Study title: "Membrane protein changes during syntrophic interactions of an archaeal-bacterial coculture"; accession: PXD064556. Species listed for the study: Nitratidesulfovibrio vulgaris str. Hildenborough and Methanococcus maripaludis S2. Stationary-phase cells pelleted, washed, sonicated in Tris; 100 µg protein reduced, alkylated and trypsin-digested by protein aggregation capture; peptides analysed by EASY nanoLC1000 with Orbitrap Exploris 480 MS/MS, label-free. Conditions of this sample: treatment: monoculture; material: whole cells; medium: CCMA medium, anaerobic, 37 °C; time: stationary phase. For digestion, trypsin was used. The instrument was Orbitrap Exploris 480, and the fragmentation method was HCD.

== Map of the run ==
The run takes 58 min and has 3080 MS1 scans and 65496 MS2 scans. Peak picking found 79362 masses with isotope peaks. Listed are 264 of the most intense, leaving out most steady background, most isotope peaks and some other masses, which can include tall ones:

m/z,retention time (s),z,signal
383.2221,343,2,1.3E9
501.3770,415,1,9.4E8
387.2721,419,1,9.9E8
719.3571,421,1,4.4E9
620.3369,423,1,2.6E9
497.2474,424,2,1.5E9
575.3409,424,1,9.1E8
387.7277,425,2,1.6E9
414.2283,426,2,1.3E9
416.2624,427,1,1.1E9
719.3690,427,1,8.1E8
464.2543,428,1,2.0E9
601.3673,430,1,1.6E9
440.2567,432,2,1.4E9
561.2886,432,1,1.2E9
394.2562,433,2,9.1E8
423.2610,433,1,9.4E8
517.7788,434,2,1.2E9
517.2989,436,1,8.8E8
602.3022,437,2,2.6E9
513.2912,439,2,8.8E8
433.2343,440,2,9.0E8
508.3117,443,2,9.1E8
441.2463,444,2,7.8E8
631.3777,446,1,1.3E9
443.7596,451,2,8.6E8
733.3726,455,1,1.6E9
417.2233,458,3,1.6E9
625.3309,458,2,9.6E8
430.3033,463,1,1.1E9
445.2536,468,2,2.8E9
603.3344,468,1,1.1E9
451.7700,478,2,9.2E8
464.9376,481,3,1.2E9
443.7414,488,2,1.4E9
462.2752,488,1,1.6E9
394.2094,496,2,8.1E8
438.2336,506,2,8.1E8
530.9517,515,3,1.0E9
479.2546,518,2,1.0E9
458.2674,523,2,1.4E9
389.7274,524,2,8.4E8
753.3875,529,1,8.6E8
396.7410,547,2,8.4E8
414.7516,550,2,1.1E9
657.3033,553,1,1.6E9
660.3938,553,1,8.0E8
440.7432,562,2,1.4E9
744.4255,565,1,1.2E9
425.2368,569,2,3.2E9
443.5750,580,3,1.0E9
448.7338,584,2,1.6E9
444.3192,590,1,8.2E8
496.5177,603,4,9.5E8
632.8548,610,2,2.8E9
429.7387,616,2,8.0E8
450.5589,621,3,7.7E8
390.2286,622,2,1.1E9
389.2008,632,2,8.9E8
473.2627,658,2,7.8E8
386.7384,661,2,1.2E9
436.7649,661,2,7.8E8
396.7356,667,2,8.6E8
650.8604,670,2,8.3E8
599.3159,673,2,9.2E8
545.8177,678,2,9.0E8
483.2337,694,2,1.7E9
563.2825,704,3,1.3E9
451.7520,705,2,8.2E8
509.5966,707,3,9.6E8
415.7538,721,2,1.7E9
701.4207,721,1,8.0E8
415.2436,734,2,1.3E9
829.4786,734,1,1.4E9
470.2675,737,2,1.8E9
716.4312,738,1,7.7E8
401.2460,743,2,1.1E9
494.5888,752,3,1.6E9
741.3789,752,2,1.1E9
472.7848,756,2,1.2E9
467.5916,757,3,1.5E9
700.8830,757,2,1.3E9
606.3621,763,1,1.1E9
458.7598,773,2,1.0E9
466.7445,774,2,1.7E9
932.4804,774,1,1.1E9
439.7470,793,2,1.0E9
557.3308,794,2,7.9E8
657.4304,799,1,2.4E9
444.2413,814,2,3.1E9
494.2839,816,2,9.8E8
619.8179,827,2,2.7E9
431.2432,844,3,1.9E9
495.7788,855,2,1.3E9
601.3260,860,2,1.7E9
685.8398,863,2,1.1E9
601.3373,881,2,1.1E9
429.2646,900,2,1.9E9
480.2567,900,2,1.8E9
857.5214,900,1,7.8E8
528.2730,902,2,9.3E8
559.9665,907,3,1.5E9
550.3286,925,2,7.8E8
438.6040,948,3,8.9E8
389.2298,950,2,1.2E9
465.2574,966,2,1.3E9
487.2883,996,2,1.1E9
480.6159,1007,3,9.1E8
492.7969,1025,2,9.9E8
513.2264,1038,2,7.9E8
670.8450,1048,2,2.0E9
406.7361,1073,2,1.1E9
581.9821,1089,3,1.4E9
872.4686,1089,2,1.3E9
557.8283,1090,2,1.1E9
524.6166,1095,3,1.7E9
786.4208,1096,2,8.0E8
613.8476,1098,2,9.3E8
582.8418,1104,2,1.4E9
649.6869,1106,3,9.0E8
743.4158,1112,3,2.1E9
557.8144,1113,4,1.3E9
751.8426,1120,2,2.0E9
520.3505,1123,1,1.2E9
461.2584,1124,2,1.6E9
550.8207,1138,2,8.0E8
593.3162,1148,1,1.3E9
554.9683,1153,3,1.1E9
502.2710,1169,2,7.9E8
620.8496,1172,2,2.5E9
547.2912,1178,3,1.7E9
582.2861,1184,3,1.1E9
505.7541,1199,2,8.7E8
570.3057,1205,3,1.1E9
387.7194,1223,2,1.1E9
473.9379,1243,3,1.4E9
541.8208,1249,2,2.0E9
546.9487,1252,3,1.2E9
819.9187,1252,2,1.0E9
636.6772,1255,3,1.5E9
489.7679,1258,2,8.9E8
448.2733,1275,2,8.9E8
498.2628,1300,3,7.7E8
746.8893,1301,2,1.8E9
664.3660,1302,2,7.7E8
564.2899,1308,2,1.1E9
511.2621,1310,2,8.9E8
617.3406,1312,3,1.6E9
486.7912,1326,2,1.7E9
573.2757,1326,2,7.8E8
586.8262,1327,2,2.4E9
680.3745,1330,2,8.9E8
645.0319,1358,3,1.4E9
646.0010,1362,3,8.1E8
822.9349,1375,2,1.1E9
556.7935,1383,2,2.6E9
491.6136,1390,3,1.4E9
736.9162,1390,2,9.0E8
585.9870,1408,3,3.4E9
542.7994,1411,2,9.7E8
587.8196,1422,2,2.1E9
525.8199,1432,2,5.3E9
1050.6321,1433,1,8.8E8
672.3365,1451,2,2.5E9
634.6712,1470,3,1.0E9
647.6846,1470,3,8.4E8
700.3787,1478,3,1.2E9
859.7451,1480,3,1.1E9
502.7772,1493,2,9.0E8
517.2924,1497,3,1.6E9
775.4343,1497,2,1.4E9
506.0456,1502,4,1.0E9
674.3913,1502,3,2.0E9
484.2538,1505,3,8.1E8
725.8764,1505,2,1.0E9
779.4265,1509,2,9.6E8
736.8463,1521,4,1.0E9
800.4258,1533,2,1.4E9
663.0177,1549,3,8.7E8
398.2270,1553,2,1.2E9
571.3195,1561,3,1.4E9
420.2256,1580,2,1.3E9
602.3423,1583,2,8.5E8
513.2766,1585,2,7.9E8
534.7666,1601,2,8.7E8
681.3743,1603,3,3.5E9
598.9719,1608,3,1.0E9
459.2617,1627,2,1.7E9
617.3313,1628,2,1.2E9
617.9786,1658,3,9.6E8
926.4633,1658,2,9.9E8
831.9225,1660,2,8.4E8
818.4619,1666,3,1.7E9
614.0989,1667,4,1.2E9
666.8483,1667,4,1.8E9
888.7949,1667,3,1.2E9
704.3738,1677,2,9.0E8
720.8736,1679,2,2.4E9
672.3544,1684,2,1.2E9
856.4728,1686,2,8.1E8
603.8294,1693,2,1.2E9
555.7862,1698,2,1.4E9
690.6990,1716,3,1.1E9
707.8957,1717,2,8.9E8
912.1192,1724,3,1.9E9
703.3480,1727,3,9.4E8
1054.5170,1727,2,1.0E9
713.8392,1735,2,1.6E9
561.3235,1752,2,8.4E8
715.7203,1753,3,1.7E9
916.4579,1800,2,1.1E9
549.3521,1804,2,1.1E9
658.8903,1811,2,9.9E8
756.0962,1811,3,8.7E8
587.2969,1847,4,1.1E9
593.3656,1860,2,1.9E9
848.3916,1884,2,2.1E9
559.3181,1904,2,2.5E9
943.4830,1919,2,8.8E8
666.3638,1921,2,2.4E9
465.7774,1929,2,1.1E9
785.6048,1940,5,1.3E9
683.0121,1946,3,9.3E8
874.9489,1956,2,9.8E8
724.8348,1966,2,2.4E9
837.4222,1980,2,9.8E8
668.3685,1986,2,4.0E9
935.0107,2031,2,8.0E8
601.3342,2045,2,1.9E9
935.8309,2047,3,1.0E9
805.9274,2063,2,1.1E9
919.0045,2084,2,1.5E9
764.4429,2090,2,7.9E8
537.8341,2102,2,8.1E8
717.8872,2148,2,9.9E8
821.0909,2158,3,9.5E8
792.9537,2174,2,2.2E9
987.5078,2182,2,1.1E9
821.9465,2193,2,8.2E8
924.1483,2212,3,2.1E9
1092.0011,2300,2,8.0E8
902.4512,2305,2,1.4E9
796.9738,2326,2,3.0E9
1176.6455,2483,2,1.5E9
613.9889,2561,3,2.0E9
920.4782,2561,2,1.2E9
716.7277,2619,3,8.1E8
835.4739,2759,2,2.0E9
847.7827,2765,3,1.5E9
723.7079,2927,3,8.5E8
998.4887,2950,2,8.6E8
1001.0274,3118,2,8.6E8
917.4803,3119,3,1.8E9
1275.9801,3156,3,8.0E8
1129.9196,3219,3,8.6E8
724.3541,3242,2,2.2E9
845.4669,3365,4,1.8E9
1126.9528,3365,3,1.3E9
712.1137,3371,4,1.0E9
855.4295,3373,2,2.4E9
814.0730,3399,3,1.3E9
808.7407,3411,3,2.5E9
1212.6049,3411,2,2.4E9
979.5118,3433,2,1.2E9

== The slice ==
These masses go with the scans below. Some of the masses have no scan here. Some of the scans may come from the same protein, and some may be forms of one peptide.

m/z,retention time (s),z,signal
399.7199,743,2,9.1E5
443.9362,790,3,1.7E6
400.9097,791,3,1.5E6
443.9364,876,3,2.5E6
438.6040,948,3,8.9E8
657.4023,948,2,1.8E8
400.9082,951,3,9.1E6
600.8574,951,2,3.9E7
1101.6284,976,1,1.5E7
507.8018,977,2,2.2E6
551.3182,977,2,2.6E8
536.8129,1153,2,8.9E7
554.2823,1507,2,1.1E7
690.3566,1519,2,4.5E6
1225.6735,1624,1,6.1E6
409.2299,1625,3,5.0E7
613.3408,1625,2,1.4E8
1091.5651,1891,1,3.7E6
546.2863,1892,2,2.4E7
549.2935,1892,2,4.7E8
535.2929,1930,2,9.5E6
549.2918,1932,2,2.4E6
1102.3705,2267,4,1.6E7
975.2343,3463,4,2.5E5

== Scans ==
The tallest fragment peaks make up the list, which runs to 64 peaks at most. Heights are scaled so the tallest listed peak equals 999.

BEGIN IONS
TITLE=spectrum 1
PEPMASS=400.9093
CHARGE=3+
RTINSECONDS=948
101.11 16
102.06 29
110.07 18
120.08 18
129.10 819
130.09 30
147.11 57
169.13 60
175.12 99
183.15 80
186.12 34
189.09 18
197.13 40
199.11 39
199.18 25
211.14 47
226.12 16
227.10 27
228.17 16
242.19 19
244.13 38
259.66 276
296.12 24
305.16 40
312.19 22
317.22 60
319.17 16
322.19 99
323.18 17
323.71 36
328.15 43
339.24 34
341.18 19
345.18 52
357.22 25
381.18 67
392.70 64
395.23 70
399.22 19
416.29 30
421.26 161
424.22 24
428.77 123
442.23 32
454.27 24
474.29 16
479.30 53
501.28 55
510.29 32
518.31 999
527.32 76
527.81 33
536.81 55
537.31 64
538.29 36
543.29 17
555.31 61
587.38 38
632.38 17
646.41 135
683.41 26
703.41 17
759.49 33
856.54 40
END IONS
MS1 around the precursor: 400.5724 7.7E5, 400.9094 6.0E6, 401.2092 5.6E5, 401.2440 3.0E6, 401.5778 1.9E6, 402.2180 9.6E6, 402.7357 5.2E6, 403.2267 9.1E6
Suggested sequence: KDTPIKPVFR
Estimated confidence: likely
Could also be: KDTPLKPVFR [unlikely]
Protein: Large ribosomal subunit protein uL30 (rpl30, Q6LXD2)
Identified fragments (first sequence):
| m/z | ion |
|---|---|
| 101.11 | a1 |
| 120.08 | imm. F |
| 169.13 | internal-PV-CO |
| 175.12 | y1 |
| 183.15 | internal-PI-CO |
| 197.13 | internal-PV |
| 199.11 | internal-TP |
| 211.14 | internal-PI |
| 226.12 | b2-H2O |
| 227.10 | b2-NH3 |
| 242.19 | internal-IK |
| 244.13 | b2 |
| 259.66 | y4 2+ |
| 305.16 | y2-NH3 |
| 312.19 | internal-TPI |
| 322.19 | y2 |
| 323.71 | y5 2+ |
| 339.24 | internal-PIK |
| 345.18 | b3 |
| 395.23 | precursor-NH3 3+ |
| 421.26 | y3 |
| 424.22 | b4-H2O |
| 428.77 | y7 2+ |
| 442.23 | b4 |
| 479.30 | y8 2+ |
| 501.28 | y4-NH3 |
| 518.31 | y4 |
| 527.32 | a5 |
| 527.81 | y9-H2O 2+ |
| 536.81 | y9 2+ |
| 537.31 | b5-H2O |
| 538.29 | b5-NH3 |
| 555.31 | b5 |
| 646.41 | y5 |
| 683.41 | b6 |
| 759.49 | y6 |
| 856.54 | y7 |

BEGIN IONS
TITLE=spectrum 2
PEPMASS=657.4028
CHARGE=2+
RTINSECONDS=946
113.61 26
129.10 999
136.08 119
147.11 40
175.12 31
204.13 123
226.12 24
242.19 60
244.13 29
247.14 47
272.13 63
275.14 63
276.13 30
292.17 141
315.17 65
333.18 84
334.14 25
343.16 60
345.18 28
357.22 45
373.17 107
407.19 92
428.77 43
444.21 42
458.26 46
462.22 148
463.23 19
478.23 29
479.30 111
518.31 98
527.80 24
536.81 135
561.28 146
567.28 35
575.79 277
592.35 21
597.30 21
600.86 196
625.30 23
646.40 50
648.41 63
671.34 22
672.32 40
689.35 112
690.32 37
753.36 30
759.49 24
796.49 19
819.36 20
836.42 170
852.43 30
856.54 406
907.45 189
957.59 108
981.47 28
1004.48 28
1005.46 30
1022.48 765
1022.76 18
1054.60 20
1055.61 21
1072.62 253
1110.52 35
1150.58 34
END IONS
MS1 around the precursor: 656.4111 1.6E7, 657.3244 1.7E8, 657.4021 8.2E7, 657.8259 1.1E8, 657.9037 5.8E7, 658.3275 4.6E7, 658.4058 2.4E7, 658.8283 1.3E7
Suggested sequence: IKDTPIKPVFR
Estimated confidence: possible
Could also be: IKDTPLKPVFR [possible]
Protein: Large ribosomal subunit protein uL30 (rpl30, Q6LXD2)
Identified fragments (first sequence):
| m/z | ion |
|---|---|
| 175.12 | y1 |
| 242.19 | b2 |
| 345.18 | internal-KDT |
| 357.22 | b3 |
| 428.77 | y7 2+ |
| 458.26 | b4 |
| 479.30 | y8 2+ |
| 518.31 | y4 |
| 527.80 | y9-H2O 2+ |
| 536.81 | y9 2+ |
| 592.35 | y10-NH3 2+ |
| 600.86 | y10 2+ |
| 646.40 | y5 |
| 759.49 | y6 |
| 796.49 | b7 |
| 856.54 | y7 |
| 957.59 | y8 |
| 1054.60 | y9-H2O |
| 1055.61 | y9-H2O iso1 |
| 1072.62 | y9 |
Likely co-fragmented peptide: YKDAFQVEEGK (2+, m/z 657.32): y1 147.11, y2 204.13, b2 292.17, y3 333.18, b3 407.19, b4 478.23, b5 625.30, y6 689.35, b6 753.36, y7 836.42, b7 852.43, y8 907.45, b8 981.47, y9 1022.48, b9 1110.52, y10 1150.58

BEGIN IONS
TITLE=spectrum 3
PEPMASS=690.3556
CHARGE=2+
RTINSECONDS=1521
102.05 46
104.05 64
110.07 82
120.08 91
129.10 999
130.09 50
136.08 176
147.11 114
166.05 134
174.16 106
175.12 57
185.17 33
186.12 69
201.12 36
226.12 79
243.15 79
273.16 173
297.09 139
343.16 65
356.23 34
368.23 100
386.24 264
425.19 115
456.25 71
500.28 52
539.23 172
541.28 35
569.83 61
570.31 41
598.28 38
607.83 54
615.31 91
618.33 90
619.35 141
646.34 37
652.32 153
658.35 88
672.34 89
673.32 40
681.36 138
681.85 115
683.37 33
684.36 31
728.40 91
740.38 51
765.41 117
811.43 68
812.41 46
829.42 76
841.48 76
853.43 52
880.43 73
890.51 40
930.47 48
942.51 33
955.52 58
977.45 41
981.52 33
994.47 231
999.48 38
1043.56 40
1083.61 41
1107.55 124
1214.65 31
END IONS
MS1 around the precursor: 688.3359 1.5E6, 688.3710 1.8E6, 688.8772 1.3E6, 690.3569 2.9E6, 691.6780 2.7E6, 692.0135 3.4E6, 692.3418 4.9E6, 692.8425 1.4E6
Suggested sequence: SGKINDLLNKMM[Oxidation]
Estimated confidence: confident
Could also be: none
Protein: Large ribosomal subunit protein uL30 (rpl30, Q6LXD2)
Identified fragments:
| m/z | ion |
|---|---|
| 102.05 | y1-CH4SO |
| 104.05 | imm. M |
| 166.05 | y1 |
| 186.12 | internal-GK |
| 243.15 | internal-NK |
| 273.16 | b3 |
| 297.09 | y2 |
| 343.16 | internal-IND |
| 356.23 | internal-KIN |
| 368.23 | b4-H2O |
| 386.24 | b4 |
| 425.19 | y3 |
| 456.25 | internal-INDL |
| 500.28 | b5 |
| 539.23 | y4 |
| 598.28 | b6-NH3 |
| 607.83 | b11 2+ |
| 615.31 | b6 |
| 618.33 | y10 2+ |
| 652.32 | y5 |
| 658.35 | precursor-CH4SO 2+ |
| 681.36 | precursor-H2O 2+ |
| 681.85 | precursor-NH3 2+ |
| 728.40 | b7 |
| 765.41 | y6 |
| 841.48 | b8 |
| 880.43 | y7 |
| 930.47 | y8-CH4SO |
| 955.52 | b9 |
| 977.45 | y8-NH3 |
| 994.47 | y8 |
| 1043.56 | y9-CH4SO |
| 1083.61 | b10 |
| 1107.55 | y9 |
| 1214.65 | b11 |

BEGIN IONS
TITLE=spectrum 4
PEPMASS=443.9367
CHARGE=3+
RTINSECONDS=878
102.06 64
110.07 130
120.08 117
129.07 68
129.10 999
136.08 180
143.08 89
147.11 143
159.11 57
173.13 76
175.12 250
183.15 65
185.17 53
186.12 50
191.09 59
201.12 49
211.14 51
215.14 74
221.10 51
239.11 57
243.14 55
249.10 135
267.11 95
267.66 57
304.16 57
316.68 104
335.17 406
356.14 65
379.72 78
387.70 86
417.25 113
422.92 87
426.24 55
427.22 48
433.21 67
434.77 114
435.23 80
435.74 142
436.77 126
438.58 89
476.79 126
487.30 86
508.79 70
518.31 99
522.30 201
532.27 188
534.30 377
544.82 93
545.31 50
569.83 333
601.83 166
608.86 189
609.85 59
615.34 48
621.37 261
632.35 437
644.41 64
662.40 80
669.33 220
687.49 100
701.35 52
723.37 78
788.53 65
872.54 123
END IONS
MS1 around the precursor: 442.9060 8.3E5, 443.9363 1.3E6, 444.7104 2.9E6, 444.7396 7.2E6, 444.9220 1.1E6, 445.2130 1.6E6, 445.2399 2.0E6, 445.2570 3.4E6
Suggested sequence: IKDTPIKP[Oxidation]VFR
Estimated confidence: possible
Could also be: IKDTPLKP[Oxidation]VFR [unlikely]
Protein: Large ribosomal subunit protein uL30 (rpl30, Q6LXD2), if the peptide is right
Identified fragments (first sequence):
| m/z | ion |
|---|---|
| 120.08 | imm. F |
| 175.12 | y1 |
| 267.66 | y4 2+ |
| 427.22 | internal-DTPI |
| 436.77 | y7 2+ |
| 487.30 | y8 2+ |
| 534.30 | y4 |
| 544.82 | y9 2+ |
| 569.83 | b10-NH3 2+ |
| 608.86 | y10 2+ |
| 662.40 | y5 |
| 872.54 | y7 |

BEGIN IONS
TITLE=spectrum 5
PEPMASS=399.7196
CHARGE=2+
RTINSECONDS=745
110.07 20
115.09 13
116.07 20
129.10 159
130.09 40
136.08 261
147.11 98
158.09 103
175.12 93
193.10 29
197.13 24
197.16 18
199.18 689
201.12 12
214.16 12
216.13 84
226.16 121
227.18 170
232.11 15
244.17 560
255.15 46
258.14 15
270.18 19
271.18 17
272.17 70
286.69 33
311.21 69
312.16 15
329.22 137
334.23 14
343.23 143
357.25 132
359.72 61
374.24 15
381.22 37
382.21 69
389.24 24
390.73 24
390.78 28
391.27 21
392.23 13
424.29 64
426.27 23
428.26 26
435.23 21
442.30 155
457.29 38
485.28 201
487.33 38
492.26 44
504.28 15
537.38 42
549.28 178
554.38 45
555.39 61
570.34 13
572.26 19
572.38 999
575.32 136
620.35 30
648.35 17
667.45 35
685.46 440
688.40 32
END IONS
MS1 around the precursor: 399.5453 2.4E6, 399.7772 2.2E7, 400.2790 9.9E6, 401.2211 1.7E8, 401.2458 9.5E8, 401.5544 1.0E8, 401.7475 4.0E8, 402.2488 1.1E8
Suggested sequence: not identified

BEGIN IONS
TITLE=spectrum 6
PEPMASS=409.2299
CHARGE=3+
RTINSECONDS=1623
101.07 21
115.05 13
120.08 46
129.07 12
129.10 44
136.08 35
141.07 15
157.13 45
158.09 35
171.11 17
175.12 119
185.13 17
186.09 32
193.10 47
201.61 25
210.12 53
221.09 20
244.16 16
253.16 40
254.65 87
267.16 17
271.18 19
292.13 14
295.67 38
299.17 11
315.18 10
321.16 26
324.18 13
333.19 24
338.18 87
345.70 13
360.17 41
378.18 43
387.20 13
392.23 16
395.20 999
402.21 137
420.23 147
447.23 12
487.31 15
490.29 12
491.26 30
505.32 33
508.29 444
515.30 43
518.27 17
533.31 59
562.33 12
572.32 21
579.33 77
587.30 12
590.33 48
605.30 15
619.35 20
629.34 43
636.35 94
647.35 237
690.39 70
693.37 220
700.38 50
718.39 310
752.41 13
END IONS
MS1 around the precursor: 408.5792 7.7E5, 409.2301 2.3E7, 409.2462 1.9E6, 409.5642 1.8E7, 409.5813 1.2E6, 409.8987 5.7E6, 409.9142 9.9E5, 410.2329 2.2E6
Suggested sequence: KGFSIGGALGYR
Estimated confidence: confident
Could also be: none
Protein: Large ribosomal subunit protein uL30 (rpl30, Q6LXD2)
Identified fragments:
| m/z | ion |
|---|---|
| 101.07 | internal-GA-CO |
| 115.05 | internal-GG |
| 120.08 | imm. F |
| 129.07 | internal-GA |
| 136.08 | imm. Y |
| 157.13 | internal-AL-CO |
| 158.09 | y1-NH3 |
| 171.11 | internal-IG |
| 175.12 | y1 |
| 185.13 | internal-AL |
| 186.09 | internal-GGA |
| 193.10 | internal-GY-CO |
| 201.61 | b4-H2O 2+ |
| 221.09 | internal-GY |
| 254.65 | y4 2+ |
| 267.16 | b5 2+ |
| 292.13 | internal-GFS |
| 295.67 | b6 2+ |
| 299.17 | internal-IGGA |
| 315.18 | b3-H2O |
| 321.16 | y2-NH3 |
| 324.18 | b7 2+ |
| 333.19 | b3 |
| 338.18 | y2 |
| 378.18 | y3-NH3 |
| 392.23 | a4 |
| 395.20 | y3 |
| 402.21 | b4-H2O |
| 420.23 | b4 |
| 491.26 | y4-NH3 |
| 505.32 | a5 |
| 508.29 | y4 |
| 515.30 | b5-H2O |
| 533.31 | b5 |
| 572.32 | b6-H2O |
| 579.33 | y5 |
| 590.33 | b6 |
| 619.35 | a7 |
| 629.34 | b7-H2O |
| 636.35 | y6 |
| 647.35 | b7 |
| 690.39 | a8 |
| 693.37 | y7 |
| 700.38 | b8-H2O |
| 718.39 | b8 |

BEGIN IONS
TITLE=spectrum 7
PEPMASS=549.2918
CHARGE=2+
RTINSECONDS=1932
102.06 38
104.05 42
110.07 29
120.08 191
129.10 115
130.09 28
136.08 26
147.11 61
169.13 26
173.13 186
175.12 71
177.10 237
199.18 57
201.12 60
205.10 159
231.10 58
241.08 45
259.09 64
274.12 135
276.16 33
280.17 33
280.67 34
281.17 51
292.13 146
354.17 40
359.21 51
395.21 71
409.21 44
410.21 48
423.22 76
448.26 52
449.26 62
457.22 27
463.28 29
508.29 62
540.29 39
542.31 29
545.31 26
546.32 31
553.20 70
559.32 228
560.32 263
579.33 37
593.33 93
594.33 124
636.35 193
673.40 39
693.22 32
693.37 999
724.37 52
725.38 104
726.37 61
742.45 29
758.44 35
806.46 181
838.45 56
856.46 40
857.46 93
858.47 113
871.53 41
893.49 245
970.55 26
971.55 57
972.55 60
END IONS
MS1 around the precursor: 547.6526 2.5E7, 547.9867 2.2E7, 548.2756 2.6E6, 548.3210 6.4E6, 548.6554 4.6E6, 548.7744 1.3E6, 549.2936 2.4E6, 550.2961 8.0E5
Against scan 6, this peptide measures about 128.10 Da lighter. Recurring here: scan 6's y1, y3, y4, y5, y6 and y7. Moved by the same mass: scan 6's b3 to 205.10 (b2 here), b4 to 292.13 (b3 here).
Suggested sequence: GFSIGGALGYR
Estimated confidence: confident
Could also be: none
Protein: Large ribosomal subunit protein uL30 (rpl30, Q6LXD2)
Identified fragments:
| m/z | ion |
|---|---|
| 120.08 | imm. F |
| 136.08 | imm. Y |
| 173.13 | internal-SI-CO |
| 175.12 | y1 |
| 177.10 | a2 |
| 201.12 | internal-SI |
| 205.10 | b2 |
| 274.12 | b3-H2O |
| 292.13 | b3 |
| 395.21 | y3 |
| 508.29 | y4 |
| 540.29 | precursor-H2O 2+ |
| 579.33 | y5 |
| 636.35 | y6 |
| 693.37 | y7 |
| 806.46 | y8 |
| 893.49 | y9 |

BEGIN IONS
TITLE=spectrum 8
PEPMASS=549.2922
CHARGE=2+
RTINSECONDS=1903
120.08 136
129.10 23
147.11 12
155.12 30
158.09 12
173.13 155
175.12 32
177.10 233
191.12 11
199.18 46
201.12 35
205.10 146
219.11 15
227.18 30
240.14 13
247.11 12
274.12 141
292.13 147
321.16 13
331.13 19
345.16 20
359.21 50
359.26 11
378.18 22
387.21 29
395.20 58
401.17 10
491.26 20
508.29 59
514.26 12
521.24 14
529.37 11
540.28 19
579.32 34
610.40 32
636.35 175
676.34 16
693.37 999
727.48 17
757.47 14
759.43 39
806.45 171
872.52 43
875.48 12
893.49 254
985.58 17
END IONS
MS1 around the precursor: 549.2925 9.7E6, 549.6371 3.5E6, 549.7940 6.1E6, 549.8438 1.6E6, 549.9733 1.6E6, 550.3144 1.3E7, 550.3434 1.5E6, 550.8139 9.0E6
Same precursor as scan 7 and at about the same time. Recurring here: scan 7's y1, y3, y4, y5, y6, y7, y8 and y9.
Suggested sequence: GFSIGGALGYR
Estimated confidence: confident
Could also be: none
Protein: Large ribosomal subunit protein uL30 (rpl30, Q6LXD2)
Identified fragments:
| m/z | ion |
|---|---|
| 120.08 | imm. F |
| 158.09 | y1-NH3 |
| 173.13 | internal-SI-CO |
| 175.12 | y1 |
| 177.10 | a2 |
| 201.12 | internal-SI |
| 205.10 | b2 |
| 274.12 | b3-H2O |
| 292.13 | b3 |
| 321.16 | y2-NH3 |
| 378.18 | y3-NH3 |
| 387.21 | b4-H2O |
| 395.20 | y3 |
| 491.26 | y4-NH3 |
| 508.29 | y4 |
| 540.28 | precursor-H2O 2+ |
| 579.32 | y5 |
| 636.35 | y6 |
| 676.34 | y7-NH3 |
| 693.37 | y7 |
| 806.45 | y8 |
| 875.48 | y9-H2O |
| 893.49 | y9 |

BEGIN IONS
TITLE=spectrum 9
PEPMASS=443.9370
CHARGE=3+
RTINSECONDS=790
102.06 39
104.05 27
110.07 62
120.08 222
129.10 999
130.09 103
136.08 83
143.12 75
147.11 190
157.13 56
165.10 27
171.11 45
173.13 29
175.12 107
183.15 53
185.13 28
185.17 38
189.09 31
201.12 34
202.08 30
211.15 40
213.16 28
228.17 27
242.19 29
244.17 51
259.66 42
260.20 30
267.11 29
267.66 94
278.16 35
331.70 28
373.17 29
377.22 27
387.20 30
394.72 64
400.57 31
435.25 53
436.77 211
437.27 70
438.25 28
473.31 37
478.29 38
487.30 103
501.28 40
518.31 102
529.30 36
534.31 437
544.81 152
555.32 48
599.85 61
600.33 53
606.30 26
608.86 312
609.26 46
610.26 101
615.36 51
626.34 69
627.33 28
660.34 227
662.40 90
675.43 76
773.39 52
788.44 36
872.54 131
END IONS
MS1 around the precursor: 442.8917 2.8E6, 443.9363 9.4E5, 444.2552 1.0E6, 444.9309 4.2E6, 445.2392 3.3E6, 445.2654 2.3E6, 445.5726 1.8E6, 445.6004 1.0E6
Suggested sequence: IKDTPIKP[Oxidation]VFR
Estimated confidence: possible
Could also be: IKDTPLKP[Oxidation]VFR [unlikely]
Protein: Large ribosomal subunit protein uL30 (rpl30, Q6LXD2), if the peptide is right
Identified fragments (first sequence):
| m/z | ion |
|---|---|
| 120.08 | imm. F |
| 175.12 | y1 |
| 242.19 | b2 |
| 267.66 | y4 2+ |
| 278.16 | b5 2+ |
| 331.70 | y5 2+ |
| 436.77 | y7 2+ |
| 478.29 | y8-H2O 2+ |
| 487.30 | y8 2+ |
| 534.31 | y4 |
| 544.81 | y9 2+ |
| 555.32 | b5 |
| 599.85 | y10-H2O 2+ |
| 608.86 | y10 2+ |
| 662.40 | y5 |
| 872.54 | y7 |

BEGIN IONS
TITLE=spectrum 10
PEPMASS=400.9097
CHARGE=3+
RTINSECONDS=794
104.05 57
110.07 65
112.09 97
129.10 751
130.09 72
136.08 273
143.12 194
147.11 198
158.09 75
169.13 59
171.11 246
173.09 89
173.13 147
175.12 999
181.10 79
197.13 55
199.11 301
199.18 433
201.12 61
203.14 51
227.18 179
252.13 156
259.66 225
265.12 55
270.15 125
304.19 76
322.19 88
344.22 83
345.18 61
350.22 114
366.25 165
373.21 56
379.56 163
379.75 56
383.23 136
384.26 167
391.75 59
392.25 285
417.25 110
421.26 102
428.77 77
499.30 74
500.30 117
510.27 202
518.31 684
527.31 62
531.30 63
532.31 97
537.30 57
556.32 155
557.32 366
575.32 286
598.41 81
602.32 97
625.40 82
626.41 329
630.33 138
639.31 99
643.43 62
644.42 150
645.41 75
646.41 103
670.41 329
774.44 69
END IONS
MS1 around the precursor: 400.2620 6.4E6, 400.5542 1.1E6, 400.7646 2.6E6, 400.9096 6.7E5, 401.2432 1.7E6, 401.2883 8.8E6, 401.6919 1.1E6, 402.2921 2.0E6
Suggested sequence: KDTPIKPVFR
Estimated confidence: likely
Could also be: KDTPLKPVFR [unlikely]
Protein: Large ribosomal subunit protein uL30 (rpl30, Q6LXD2)
Identified fragments (first sequence):
| m/z | ion |
|---|---|
| 112.09 | imm. R-NH3 |
| 158.09 | y1-NH3 |
| 173.09 | b3 2+ |
| 175.12 | y1 |
| 259.66 | y4 2+ |
| 322.19 | y2 |
| 345.18 | b3 |
| 421.26 | y3 |
| 428.77 | y7 2+ |
| 518.31 | y4 |
| 537.30 | b5-H2O |
| 646.41 | y5 |

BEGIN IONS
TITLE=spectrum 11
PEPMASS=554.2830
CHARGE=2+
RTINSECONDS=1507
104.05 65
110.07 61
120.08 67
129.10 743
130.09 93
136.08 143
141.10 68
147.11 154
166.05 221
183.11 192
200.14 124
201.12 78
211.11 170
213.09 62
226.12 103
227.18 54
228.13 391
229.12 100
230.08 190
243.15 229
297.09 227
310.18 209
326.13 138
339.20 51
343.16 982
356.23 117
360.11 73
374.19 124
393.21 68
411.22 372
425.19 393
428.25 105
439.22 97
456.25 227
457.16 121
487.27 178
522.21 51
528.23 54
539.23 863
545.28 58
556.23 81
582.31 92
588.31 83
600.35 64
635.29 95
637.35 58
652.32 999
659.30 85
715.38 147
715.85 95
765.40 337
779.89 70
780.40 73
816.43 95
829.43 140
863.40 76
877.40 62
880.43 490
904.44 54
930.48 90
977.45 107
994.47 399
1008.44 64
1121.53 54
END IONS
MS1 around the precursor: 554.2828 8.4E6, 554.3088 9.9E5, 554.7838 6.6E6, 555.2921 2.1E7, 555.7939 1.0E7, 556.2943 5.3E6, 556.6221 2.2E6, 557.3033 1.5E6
Compared with scan 3, this peptide measures about 272.15 Da lighter. Shared peaks include that scan's y1, y2, y3, y4, y5, y6, y7 and y8. Shifted by that mass: scan 3's b5 to 228.13 (b2 here), b6 to 343.16 (b3 here), b7 to 456.25 (b4 here).
Suggested sequence: INDLLNKMM[Oxidation]
Estimated confidence: confident
Could also be: none
Protein: Large ribosomal subunit protein uL30 (rpl30, Q6LXD2)
Identified fragments:
| m/z | ion |
|---|---|
| 104.05 | imm. M |
| 166.05 | y1 |
| 200.14 | a2 |
| 211.11 | b2-NH3 |
| 227.18 | internal-LL |
| 228.13 | b2 |
| 230.08 | internal-ND |
| 243.15 | internal-NK |
| 297.09 | y2 |
| 326.13 | b3-NH3 |
| 343.16 | b3 |
| 356.23 | internal-LNK |
| 374.19 | internal-NKM |
| 425.19 | y3 |
| 428.25 | a4 |
| 439.22 | b4-NH3 |
| 456.25 | b4 |
| 487.27 | internal-LNKM |
| 522.21 | y4-NH3 |
| 539.23 | y4 |
| 635.29 | y5-NH3 |
| 652.32 | y5 |
| 765.40 | y6 |
| 816.43 | y7-CH4SO |
| 863.40 | y7-NH3 |
| 880.43 | y7 |
| 977.45 | y8-NH3 |
| 994.47 | y8 |

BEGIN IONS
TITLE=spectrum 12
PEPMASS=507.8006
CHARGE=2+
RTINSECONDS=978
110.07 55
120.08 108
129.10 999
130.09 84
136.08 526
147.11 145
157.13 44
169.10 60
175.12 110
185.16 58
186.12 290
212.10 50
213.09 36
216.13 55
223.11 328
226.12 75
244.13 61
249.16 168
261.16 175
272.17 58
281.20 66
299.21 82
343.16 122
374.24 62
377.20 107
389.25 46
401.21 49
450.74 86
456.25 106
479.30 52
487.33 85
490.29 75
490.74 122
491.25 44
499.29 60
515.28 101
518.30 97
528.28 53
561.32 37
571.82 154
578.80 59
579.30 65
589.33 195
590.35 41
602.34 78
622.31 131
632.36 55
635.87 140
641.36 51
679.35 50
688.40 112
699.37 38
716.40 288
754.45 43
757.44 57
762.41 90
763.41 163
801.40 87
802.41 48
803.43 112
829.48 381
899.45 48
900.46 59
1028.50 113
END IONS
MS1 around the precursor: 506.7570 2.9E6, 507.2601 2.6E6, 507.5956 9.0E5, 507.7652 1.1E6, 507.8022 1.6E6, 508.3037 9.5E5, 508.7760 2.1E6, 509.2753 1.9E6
Suggested sequence: GKINDLLNK
Estimated confidence: confident
Could also be: none
Protein: Large ribosomal subunit protein uL30 (rpl30, Q6LXD2)
Identified fragments:
| m/z | ion |
|---|---|
| 129.10 | y1-H2O |
| 130.09 | y1-NH3 |
| 147.11 | y1 |
| 169.10 | b2-NH3 |
| 186.12 | b2 |
| 244.13 | y2-NH3 |
| 261.16 | y2 |
| 281.20 | b3-H2O |
| 299.21 | b3 |
| 343.16 | internal-IND |
| 374.24 | y3 |
| 456.25 | internal-INDL |
| 479.30 | y8 2+ |
| 487.33 | y4 |
| 499.29 | precursor-NH3 2+ |
| 528.28 | b5 |
| 641.36 | b6 |
| 699.37 | y6-NH3 |
| 716.40 | y6 |
| 754.45 | b7 |
| 829.48 | y7 |

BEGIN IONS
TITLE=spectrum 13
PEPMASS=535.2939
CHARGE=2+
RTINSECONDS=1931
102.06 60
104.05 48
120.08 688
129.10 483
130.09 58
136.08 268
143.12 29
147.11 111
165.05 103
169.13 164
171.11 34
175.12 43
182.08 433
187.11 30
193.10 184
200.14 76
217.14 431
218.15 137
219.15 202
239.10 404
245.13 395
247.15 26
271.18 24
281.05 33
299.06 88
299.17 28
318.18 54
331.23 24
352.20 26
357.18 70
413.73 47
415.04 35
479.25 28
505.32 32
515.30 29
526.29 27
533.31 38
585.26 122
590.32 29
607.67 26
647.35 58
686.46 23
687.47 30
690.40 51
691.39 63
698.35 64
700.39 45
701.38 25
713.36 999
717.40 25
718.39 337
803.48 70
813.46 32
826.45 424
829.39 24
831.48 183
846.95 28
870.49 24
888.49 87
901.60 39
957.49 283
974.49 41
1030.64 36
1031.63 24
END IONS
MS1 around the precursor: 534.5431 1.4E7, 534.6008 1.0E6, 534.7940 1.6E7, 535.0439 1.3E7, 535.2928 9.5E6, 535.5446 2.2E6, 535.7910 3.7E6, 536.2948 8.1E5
Compared with scan 6, this peptide measures about 156.09 Da lighter. Recurring here: scan 6's b5, b6, b7 and b8. Shifted by that mass: scan 6's y3 to 239.10 (y2 here).
Suggested sequence: KGFSIGGALGY
Estimated confidence: probable
Could also be: none
Protein: Large ribosomal subunit protein uL30 (rpl30, Q6LXD2)
Identified fragments:
| m/z | ion |
|---|---|
| 120.08 | imm. F |
| 136.08 | imm. Y |
| 182.08 | y1 |
| 239.10 | y2 |
| 299.17 | internal-IGGA |
| 515.30 | b5-H2O |
| 526.29 | precursor-H2O 2+ |
| 533.31 | b5 |
| 590.32 | b6 |
| 647.35 | b7 |
| 700.39 | b8-H2O |
| 718.39 | b8 |
| 803.48 | a9 |
| 813.46 | b9-H2O |
| 831.48 | b9 |
| 870.49 | b10-H2O |
| 888.49 | b10 |

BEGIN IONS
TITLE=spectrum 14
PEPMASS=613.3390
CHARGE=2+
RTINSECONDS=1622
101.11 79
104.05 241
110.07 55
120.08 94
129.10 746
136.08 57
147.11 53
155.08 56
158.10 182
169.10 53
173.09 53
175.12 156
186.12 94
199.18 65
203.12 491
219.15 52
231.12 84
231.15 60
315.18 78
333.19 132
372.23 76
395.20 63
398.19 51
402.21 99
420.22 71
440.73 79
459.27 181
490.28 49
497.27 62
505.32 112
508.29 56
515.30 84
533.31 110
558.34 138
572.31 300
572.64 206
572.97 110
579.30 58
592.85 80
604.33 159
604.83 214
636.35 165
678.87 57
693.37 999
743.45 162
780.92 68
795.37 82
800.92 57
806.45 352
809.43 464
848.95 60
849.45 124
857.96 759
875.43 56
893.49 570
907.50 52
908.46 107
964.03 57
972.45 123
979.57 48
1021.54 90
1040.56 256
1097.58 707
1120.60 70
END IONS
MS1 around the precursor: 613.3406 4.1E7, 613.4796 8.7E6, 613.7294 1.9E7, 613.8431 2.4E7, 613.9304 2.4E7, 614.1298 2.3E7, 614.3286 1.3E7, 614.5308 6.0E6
The same neutral mass as scan 6, in a different charge state and at about the same time. Recurring here: scan 6's b3, b4, b5, y1, y3, y4, y6 and y7.
Suggested sequence: KGFSIGGALGYR
Estimated confidence: confident
Could also be: none
Protein: Large ribosomal subunit protein uL30 (rpl30, Q6LXD2)
Identified fragments:
| m/z | ion |
|---|---|
| 101.11 | a1 |
| 120.08 | imm. F |
| 136.08 | imm. Y |
| 169.10 | b2-NH3 |
| 175.12 | y1 |
| 186.12 | b2 |
| 315.18 | b3-H2O |
| 333.19 | b3 |
| 395.20 | y3 |
| 402.21 | b4-H2O |
| 420.22 | b4 |
| 490.28 | y4-H2O |
| 505.32 | a5 |
| 508.29 | y4 |
| 515.30 | b5-H2O |
| 533.31 | b5 |
| 604.33 | precursor-H2O 2+ |
| 604.83 | precursor-NH3 2+ |
| 636.35 | y6 |
| 693.37 | y7 |
| 806.45 | y8 |
| 893.49 | y9 |
| 1040.56 | y10 |
| 1097.58 | y11 |

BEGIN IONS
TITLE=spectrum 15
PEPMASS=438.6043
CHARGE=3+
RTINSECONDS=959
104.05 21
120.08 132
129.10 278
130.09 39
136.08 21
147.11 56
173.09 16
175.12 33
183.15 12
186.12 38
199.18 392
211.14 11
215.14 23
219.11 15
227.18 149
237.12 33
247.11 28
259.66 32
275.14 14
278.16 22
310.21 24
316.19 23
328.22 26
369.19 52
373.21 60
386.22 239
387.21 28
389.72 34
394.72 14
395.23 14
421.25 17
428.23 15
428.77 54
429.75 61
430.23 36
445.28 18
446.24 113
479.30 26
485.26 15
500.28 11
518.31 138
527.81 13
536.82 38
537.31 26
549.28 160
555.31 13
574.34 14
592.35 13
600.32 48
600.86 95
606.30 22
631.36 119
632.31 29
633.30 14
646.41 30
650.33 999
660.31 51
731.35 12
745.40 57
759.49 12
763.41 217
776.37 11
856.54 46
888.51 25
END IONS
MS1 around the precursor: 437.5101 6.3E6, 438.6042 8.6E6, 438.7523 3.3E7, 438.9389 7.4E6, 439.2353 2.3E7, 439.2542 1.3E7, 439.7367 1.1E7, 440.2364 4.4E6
Suggested sequence: IKDTPIKPVFR
Estimated confidence: possible
Could also be: IKDTPLKPVFR [possible]
Protein: Large ribosomal subunit protein uL30 (rpl30, Q6LXD2)
Identified fragments (first sequence):
| m/z | ion |
|---|---|
| 120.08 | imm. F |
| 175.12 | y1 |
| 259.66 | y4 2+ |
| 421.25 | y3 |
| 428.77 | y7 2+ |
| 479.30 | y8 2+ |
| 518.31 | y4 |
| 527.81 | y9-H2O 2+ |
| 536.82 | y9 2+ |
| 537.31 | b5-H2O |
| 555.31 | b5 |
| 592.35 | y10-NH3 2+ |
| 600.86 | y10 2+ |
| 646.41 | y5 |
| 759.49 | y6 |
| 856.54 | y7 |

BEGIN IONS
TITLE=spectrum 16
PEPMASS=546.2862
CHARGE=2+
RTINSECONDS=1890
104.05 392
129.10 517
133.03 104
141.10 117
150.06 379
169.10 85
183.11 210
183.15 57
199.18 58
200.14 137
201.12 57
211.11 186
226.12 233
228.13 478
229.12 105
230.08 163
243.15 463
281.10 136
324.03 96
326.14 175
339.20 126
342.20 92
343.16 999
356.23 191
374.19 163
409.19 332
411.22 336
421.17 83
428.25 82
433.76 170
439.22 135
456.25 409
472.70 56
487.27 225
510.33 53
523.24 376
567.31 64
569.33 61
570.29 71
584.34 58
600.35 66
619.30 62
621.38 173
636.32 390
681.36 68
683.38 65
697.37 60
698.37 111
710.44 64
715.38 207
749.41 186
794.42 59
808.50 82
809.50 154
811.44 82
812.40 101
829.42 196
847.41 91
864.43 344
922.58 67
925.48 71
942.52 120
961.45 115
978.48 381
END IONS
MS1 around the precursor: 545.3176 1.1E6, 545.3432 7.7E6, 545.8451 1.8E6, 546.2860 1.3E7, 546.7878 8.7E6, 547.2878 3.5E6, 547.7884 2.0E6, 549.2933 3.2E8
Compared with scan 11, this peptide measures about 15.99 Da lighter. The peaks in common include that scan's b2, b3 and b4. Moved by the same mass: that scan's y1 to 150.06, y2 to 281.10, y3 to 409.19, y4 to 523.24, y5 to 636.32.
Suggested sequence: INDLLNKMM
Estimated confidence: confident
Could also be: none
Protein: Large ribosomal subunit protein uL30 (rpl30, Q6LXD2)
Identified fragments:
| m/z | ion |
|---|---|
| 104.05 | imm. M |
| 150.06 | y1 |
| 200.14 | a2 |
| 201.12 | internal-DL-CO |
| 211.11 | b2-NH3 |
| 228.13 | b2 |
| 229.12 | internal-DL |
| 230.08 | internal-ND |
| 243.15 | internal-NK |
| 281.10 | y2 |
| 326.14 | b3-NH3 |
| 342.20 | internal-DLL |
| 343.16 | b3 |
| 356.23 | internal-LNK |
| 374.19 | internal-NKM |
| 409.19 | y3 |
| 428.25 | a4 |
| 439.22 | b4-NH3 |
| 456.25 | b4 |
| 487.27 | internal-LNKM |
| 523.24 | y4 |
| 569.33 | b5 |
| 619.30 | y5-NH3 |
| 636.32 | y5 |
| 683.38 | b6 |
| 749.41 | y6 |
| 847.41 | y7-NH3 |
| 864.43 | y7 |
| 925.48 | b8-NH3 |
| 942.52 | b8 |
| 961.45 | y8-NH3 |
| 978.48 | y8 |

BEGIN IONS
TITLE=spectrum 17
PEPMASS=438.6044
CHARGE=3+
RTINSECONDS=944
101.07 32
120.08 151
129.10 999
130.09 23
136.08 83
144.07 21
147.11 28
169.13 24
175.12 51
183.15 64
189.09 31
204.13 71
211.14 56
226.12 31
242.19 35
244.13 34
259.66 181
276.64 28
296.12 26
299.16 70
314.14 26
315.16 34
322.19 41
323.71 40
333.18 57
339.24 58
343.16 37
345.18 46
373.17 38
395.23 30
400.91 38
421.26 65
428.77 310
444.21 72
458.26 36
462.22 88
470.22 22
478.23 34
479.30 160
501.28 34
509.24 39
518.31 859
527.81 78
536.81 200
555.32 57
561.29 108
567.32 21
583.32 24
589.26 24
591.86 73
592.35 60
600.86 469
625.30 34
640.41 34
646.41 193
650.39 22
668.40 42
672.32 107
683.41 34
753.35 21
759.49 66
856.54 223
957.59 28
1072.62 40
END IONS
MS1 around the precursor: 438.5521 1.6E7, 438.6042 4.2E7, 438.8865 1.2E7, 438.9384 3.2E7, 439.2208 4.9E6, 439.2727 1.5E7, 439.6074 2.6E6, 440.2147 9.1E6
Suggested sequence: IKDTPIKPVFR
Estimated confidence: possible
Could also be: IKDTPLKPVFR [possible]
Protein: Large ribosomal subunit protein uL30 (rpl30, Q6LXD2)
Identified fragments (first sequence):
| m/z | ion |
|---|---|
| 120.08 | imm. F |
| 175.12 | y1 |
| 183.15 | internal-PI-CO |
| 211.14 | internal-PI |
| 242.19 | b2 |
| 244.13 | internal-KD |
| 259.66 | y4 2+ |
| 296.12 | internal-DTP-H2O |
| 314.14 | internal-DTP |
| 322.19 | y2 |
| 323.71 | y5 2+ |
| 339.24 | internal-PIK |
| 345.18 | internal-KDT |
| 400.91 | y10 3+ |
| 421.26 | y3 |
| 428.77 | y7 2+ |
| 458.26 | b4 |
| 479.30 | y8 2+ |
| 501.28 | y4-NH3 |
| 518.31 | y4 |
| 527.81 | y9-H2O 2+ |
| 536.81 | y9 2+ |
| 555.32 | b5 |
| 591.86 | y10-H2O 2+ |
| 592.35 | y10-NH3 2+ |
| 600.86 | y10 2+ |
| 640.41 | a6 |
| 646.41 | y5 |
| 650.39 | b6-H2O |
| 668.40 | b6 |
| 759.49 | y6 |
| 856.54 | y7 |
| 957.59 | y8 |
| 1072.62 | y9 |
Likely co-fragmented peptide: YKDAFQVEEGK (3+, m/z 438.55): y1 147.11, y2 204.13, y3 333.18, y4 462.22, b4 478.23, y5 561.29, b5 625.30, b6 753.35

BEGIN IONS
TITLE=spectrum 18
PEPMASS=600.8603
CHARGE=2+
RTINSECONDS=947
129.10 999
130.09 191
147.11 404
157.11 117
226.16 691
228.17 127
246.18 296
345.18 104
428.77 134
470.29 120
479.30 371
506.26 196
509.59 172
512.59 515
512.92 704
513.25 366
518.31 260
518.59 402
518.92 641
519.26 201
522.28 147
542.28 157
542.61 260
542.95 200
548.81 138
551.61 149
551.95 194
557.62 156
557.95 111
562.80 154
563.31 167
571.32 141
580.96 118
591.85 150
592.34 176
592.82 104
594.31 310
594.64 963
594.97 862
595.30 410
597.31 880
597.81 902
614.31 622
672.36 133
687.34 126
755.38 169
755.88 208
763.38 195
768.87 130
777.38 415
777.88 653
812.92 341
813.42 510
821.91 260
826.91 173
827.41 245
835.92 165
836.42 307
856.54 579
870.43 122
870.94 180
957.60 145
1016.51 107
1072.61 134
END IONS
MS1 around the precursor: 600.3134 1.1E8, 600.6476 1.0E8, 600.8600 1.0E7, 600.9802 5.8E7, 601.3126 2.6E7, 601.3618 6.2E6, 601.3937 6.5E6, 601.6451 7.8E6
Suggested sequence: KDTPIKPVFR
Estimated confidence: possible
Could also be: KDTPLKPVFR [unlikely]
Protein: Large ribosomal subunit protein uL30 (rpl30, Q6LXD2), if the peptide is right
Identified fragments (first sequence):
| m/z | ion |
|---|---|
| 157.11 | y1-H2O |
| 345.18 | b3 |
| 428.77 | y7 2+ |
| 470.29 | y8-H2O 2+ |
| 479.30 | y8 2+ |
| 518.31 | y4 |
| 591.85 | precursor-H2O 2+ |
| 592.34 | precursor-NH3 2+ |
| 856.54 | y7 |
| 957.60 | y8 |
| 1072.61 | y9 |

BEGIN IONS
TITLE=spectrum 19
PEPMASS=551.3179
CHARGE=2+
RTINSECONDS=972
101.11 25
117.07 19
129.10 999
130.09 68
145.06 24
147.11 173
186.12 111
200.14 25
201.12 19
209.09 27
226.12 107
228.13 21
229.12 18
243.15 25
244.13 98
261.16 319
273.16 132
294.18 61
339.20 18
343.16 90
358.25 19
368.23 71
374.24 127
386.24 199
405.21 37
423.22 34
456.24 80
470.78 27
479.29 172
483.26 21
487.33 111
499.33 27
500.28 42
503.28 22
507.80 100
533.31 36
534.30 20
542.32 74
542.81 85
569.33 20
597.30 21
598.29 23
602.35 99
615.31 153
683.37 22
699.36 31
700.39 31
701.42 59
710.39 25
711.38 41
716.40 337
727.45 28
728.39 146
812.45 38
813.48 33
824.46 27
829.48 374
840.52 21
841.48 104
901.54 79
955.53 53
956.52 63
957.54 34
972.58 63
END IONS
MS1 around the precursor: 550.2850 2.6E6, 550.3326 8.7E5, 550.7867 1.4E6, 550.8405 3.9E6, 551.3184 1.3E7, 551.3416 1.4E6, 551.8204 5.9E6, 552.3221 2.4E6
Against scan 12, this peptide measures about 87.03 Da heavier. The two peak together, so the shorter may have broken off the longer in the ion source. Recurring here: scan 12's y1, y2, y3, y4, y6, y7 and y8 2+. Moved by the same mass: scan 12's b2 to 273.16 (b3 here), b3 to 386.24 (b4 here), b5 to 615.31 (b6 here), b6 to 728.39 (b7 here), b7 to 841.48 (b8 here).
Suggested sequence: SGKINDLLNK
Estimated confidence: confident
Could also be: none
Protein: Large ribosomal subunit protein uL30 (rpl30, Q6LXD2)
Identified fragments:
| m/z | ion |
|---|---|
| 101.11 | imm. K |
| 117.07 | a2 |
| 129.10 | y1-H2O |
| 130.09 | y1-NH3 |
| 145.06 | b2 |
| 147.11 | y1 |
| 186.12 | internal-GK |
| 201.12 | internal-DL-CO |
| 228.13 | internal-IN |
| 229.12 | internal-DL |
| 243.15 | y2-H2O |
| 244.13 | y2-NH3 |
| 261.16 | y2 |
| 273.16 | b3 |
| 343.16 | internal-IND |
| 358.25 | a4 |
| 368.23 | b4-H2O |
| 374.24 | y3 |
| 386.24 | b4 |
| 456.24 | internal-INDL |
| 470.78 | y8-NH3 2+ |
| 479.29 | y8 2+ |
| 483.26 | b5-NH3 |
| 487.33 | y4 |
| 500.28 | b5 |
| 507.80 | y9 2+ |
| 542.81 | precursor-NH3 2+ |
| 597.30 | b6-H2O |
| 602.35 | y5 |
| 615.31 | b6 |
| 699.36 | y6-NH3 |
| 710.39 | b7-H2O |
| 716.40 | y6 |
| 728.39 | b7 |
| 812.45 | y7-NH3 |
| 813.48 | a8 |
| 824.46 | b8-NH3 |
| 829.48 | y7 |
| 841.48 | b8 |
Likely co-fragmented peptide: KASIVVELNK (2+, m/z 550.84): b2 200.14, b5 499.33, y6 701.42, b8 840.52, y8 901.54, y9 972.58

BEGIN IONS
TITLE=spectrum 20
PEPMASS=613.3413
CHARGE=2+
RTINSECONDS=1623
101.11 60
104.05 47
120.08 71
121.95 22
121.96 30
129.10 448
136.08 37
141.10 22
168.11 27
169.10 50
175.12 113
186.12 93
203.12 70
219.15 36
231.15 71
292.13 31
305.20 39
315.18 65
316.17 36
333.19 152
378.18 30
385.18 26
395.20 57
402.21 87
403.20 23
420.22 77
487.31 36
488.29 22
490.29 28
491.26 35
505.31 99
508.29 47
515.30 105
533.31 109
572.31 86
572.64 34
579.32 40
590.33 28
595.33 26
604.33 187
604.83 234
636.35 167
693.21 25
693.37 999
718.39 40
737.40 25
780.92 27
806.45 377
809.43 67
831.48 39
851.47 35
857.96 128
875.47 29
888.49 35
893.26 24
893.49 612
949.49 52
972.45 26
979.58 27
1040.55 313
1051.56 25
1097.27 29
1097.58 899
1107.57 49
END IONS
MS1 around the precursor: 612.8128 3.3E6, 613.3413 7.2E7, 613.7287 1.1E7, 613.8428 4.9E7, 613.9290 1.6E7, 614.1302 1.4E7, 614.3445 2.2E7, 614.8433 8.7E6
Same neutral mass as scan 6, in a different charge state and at about the same time. Shared peaks include scan 6's b6, b8, y1, y3, y4, y5, y6 and y7.
Suggested sequence: KGFSIGGALGYR
Estimated confidence: confident
Could also be: none
Protein: Large ribosomal subunit protein uL30 (rpl30, Q6LXD2)
Identified fragments:
| m/z | ion |
|---|---|
| 101.11 | a1 |
| 120.08 | imm. F |
| 136.08 | imm. Y |
| 168.11 | b2-H2O |
| 169.10 | b2-NH3 |
| 175.12 | y1 |
| 186.12 | b2 |
| 292.13 | internal-GFS |
| 305.20 | a3 |
| 315.18 | b3-H2O |
| 316.17 | b3-NH3 |
| 333.19 | b3 |
| 378.18 | y3-NH3 |
| 395.20 | y3 |
| 402.21 | b4-H2O |
| 403.20 | b4-NH3 |
| 420.22 | b4 |
| 491.26 | y4-NH3 |
| 505.31 | a5 |
| 508.29 | y4 |
| 515.30 | b5-H2O |
| 533.31 | b5 |
| 579.32 | y5 |
| 590.33 | b6 |
| 604.33 | precursor-H2O 2+ |
| 604.83 | precursor-NH3 2+ |
| 636.35 | y6 |
| 693.37 | y7 |
| 718.39 | b8 |
| 806.45 | y8 |
| 831.48 | b9 |
| 875.47 | y9-H2O |
| 888.49 | b10 |
| 893.49 | y9 |
| 1040.55 | y10 |
| 1051.56 | b11 |
| 1097.58 | y11 |

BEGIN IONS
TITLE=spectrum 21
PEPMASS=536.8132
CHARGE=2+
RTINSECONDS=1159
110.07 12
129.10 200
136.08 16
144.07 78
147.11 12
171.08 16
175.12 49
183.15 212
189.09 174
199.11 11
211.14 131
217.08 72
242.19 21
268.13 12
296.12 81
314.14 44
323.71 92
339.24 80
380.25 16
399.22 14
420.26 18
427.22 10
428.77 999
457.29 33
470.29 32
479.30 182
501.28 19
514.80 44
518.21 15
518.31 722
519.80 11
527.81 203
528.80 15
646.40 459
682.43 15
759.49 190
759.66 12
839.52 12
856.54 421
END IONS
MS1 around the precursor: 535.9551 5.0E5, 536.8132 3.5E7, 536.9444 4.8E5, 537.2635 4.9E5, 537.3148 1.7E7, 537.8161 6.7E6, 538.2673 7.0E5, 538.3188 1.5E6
Suggested sequence: DTPIKPVFR
Estimated confidence: possible
Could also be: DTPLKPVFR [possible]
Protein: Large ribosomal subunit protein uL30 (rpl30, Q6LXD2)
Identified fragments (first sequence):
| m/z | ion |
|---|---|
| 175.12 | y1 |
| 183.15 | internal-PI-CO |
| 189.09 | a2 |
| 199.11 | internal-TP |
| 211.14 | internal-PI |
| 217.08 | b2 |
| 242.19 | internal-IK |
| 296.12 | b3-H2O |
| 314.14 | b3 |
| 323.71 | y5 2+ |
| 339.24 | internal-PIK |
| 380.25 | y6 2+ |
| 399.22 | a4 |
| 420.26 | y7-NH3 2+ |
| 427.22 | b4 |
| 428.77 | y7 2+ |
| 470.29 | y8-H2O 2+ |
| 479.30 | y8 2+ |
| 501.28 | y4-NH3 |
| 518.31 | y4 |
| 527.81 | precursor-H2O 2+ |
| 646.40 | y5 |
| 682.43 | internal-PIKPVF |
| 759.49 | y6 |
| 839.52 | y7-NH3 |
| 856.54 | y7 |

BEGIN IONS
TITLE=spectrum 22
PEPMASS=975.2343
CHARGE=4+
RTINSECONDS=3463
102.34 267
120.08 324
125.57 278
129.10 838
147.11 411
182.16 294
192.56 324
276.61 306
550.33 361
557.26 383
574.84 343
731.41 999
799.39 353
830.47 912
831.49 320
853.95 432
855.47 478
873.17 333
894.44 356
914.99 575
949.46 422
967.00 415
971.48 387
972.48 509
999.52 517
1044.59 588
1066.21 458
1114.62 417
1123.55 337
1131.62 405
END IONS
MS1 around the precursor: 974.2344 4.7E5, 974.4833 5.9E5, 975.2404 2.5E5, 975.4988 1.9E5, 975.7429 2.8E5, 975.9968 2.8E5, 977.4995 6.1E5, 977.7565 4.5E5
Suggested sequence: no peptide assigned

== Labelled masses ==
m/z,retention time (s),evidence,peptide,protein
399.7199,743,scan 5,unknown,-
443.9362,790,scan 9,IKDTPIKP[Oxidation]VFR (uncertain),"rpl30, if the peptide is right"
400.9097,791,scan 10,KDTPIKPVFR (I or L uncertain),rpl30
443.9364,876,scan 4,IKDTPIKP[Oxidation]VFR (uncertain),"rpl30, if the peptide is right"
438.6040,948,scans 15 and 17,IKDTPIKPVFR (I or L uncertain),rpl30
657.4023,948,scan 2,IKDTPIKPVFR (I or L uncertain),rpl30
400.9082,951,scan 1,KDTPIKPVFR (I or L uncertain),rpl30
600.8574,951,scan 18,KDTPIKPVFR (uncertain),"rpl30, if the peptide is right"
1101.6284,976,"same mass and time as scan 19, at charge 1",SGKINDLLNK,rpl30
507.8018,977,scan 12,GKINDLLNK,rpl30
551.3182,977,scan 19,SGKINDLLNK,rpl30
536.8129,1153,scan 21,DTPIKPVFR (I or L uncertain),rpl30
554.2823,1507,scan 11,INDLLNKMM[Oxidation],rpl30
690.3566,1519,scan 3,SGKINDLLNKMM[Oxidation],rpl30
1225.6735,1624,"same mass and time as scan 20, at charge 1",KGFSIGGALGYR,rpl30
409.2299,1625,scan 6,KGFSIGGALGYR,rpl30
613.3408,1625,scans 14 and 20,KGFSIGGALGYR,rpl30
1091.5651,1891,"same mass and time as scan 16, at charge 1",INDLLNKMM,rpl30
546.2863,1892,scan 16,INDLLNKMM,rpl30
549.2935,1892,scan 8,GFSIGGALGYR,rpl30
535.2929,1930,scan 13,KGFSIGGALGY,rpl30
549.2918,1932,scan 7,GFSIGGALGYR,rpl30
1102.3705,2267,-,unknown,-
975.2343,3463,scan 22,unknown,-

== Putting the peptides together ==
- Scans 1, 2, 3, 6, 7, 8, 10, 11, 12, 13, 14, 15, 16, 17, 19, 20 and 21: 10 peptides of Large ribosomal subunit protein uL30 (rpl30, Q6LXD2). These scans cover residues 106-116 and 131-154 of its 154 residues. Scans 4, 9 and 18 may belong here too.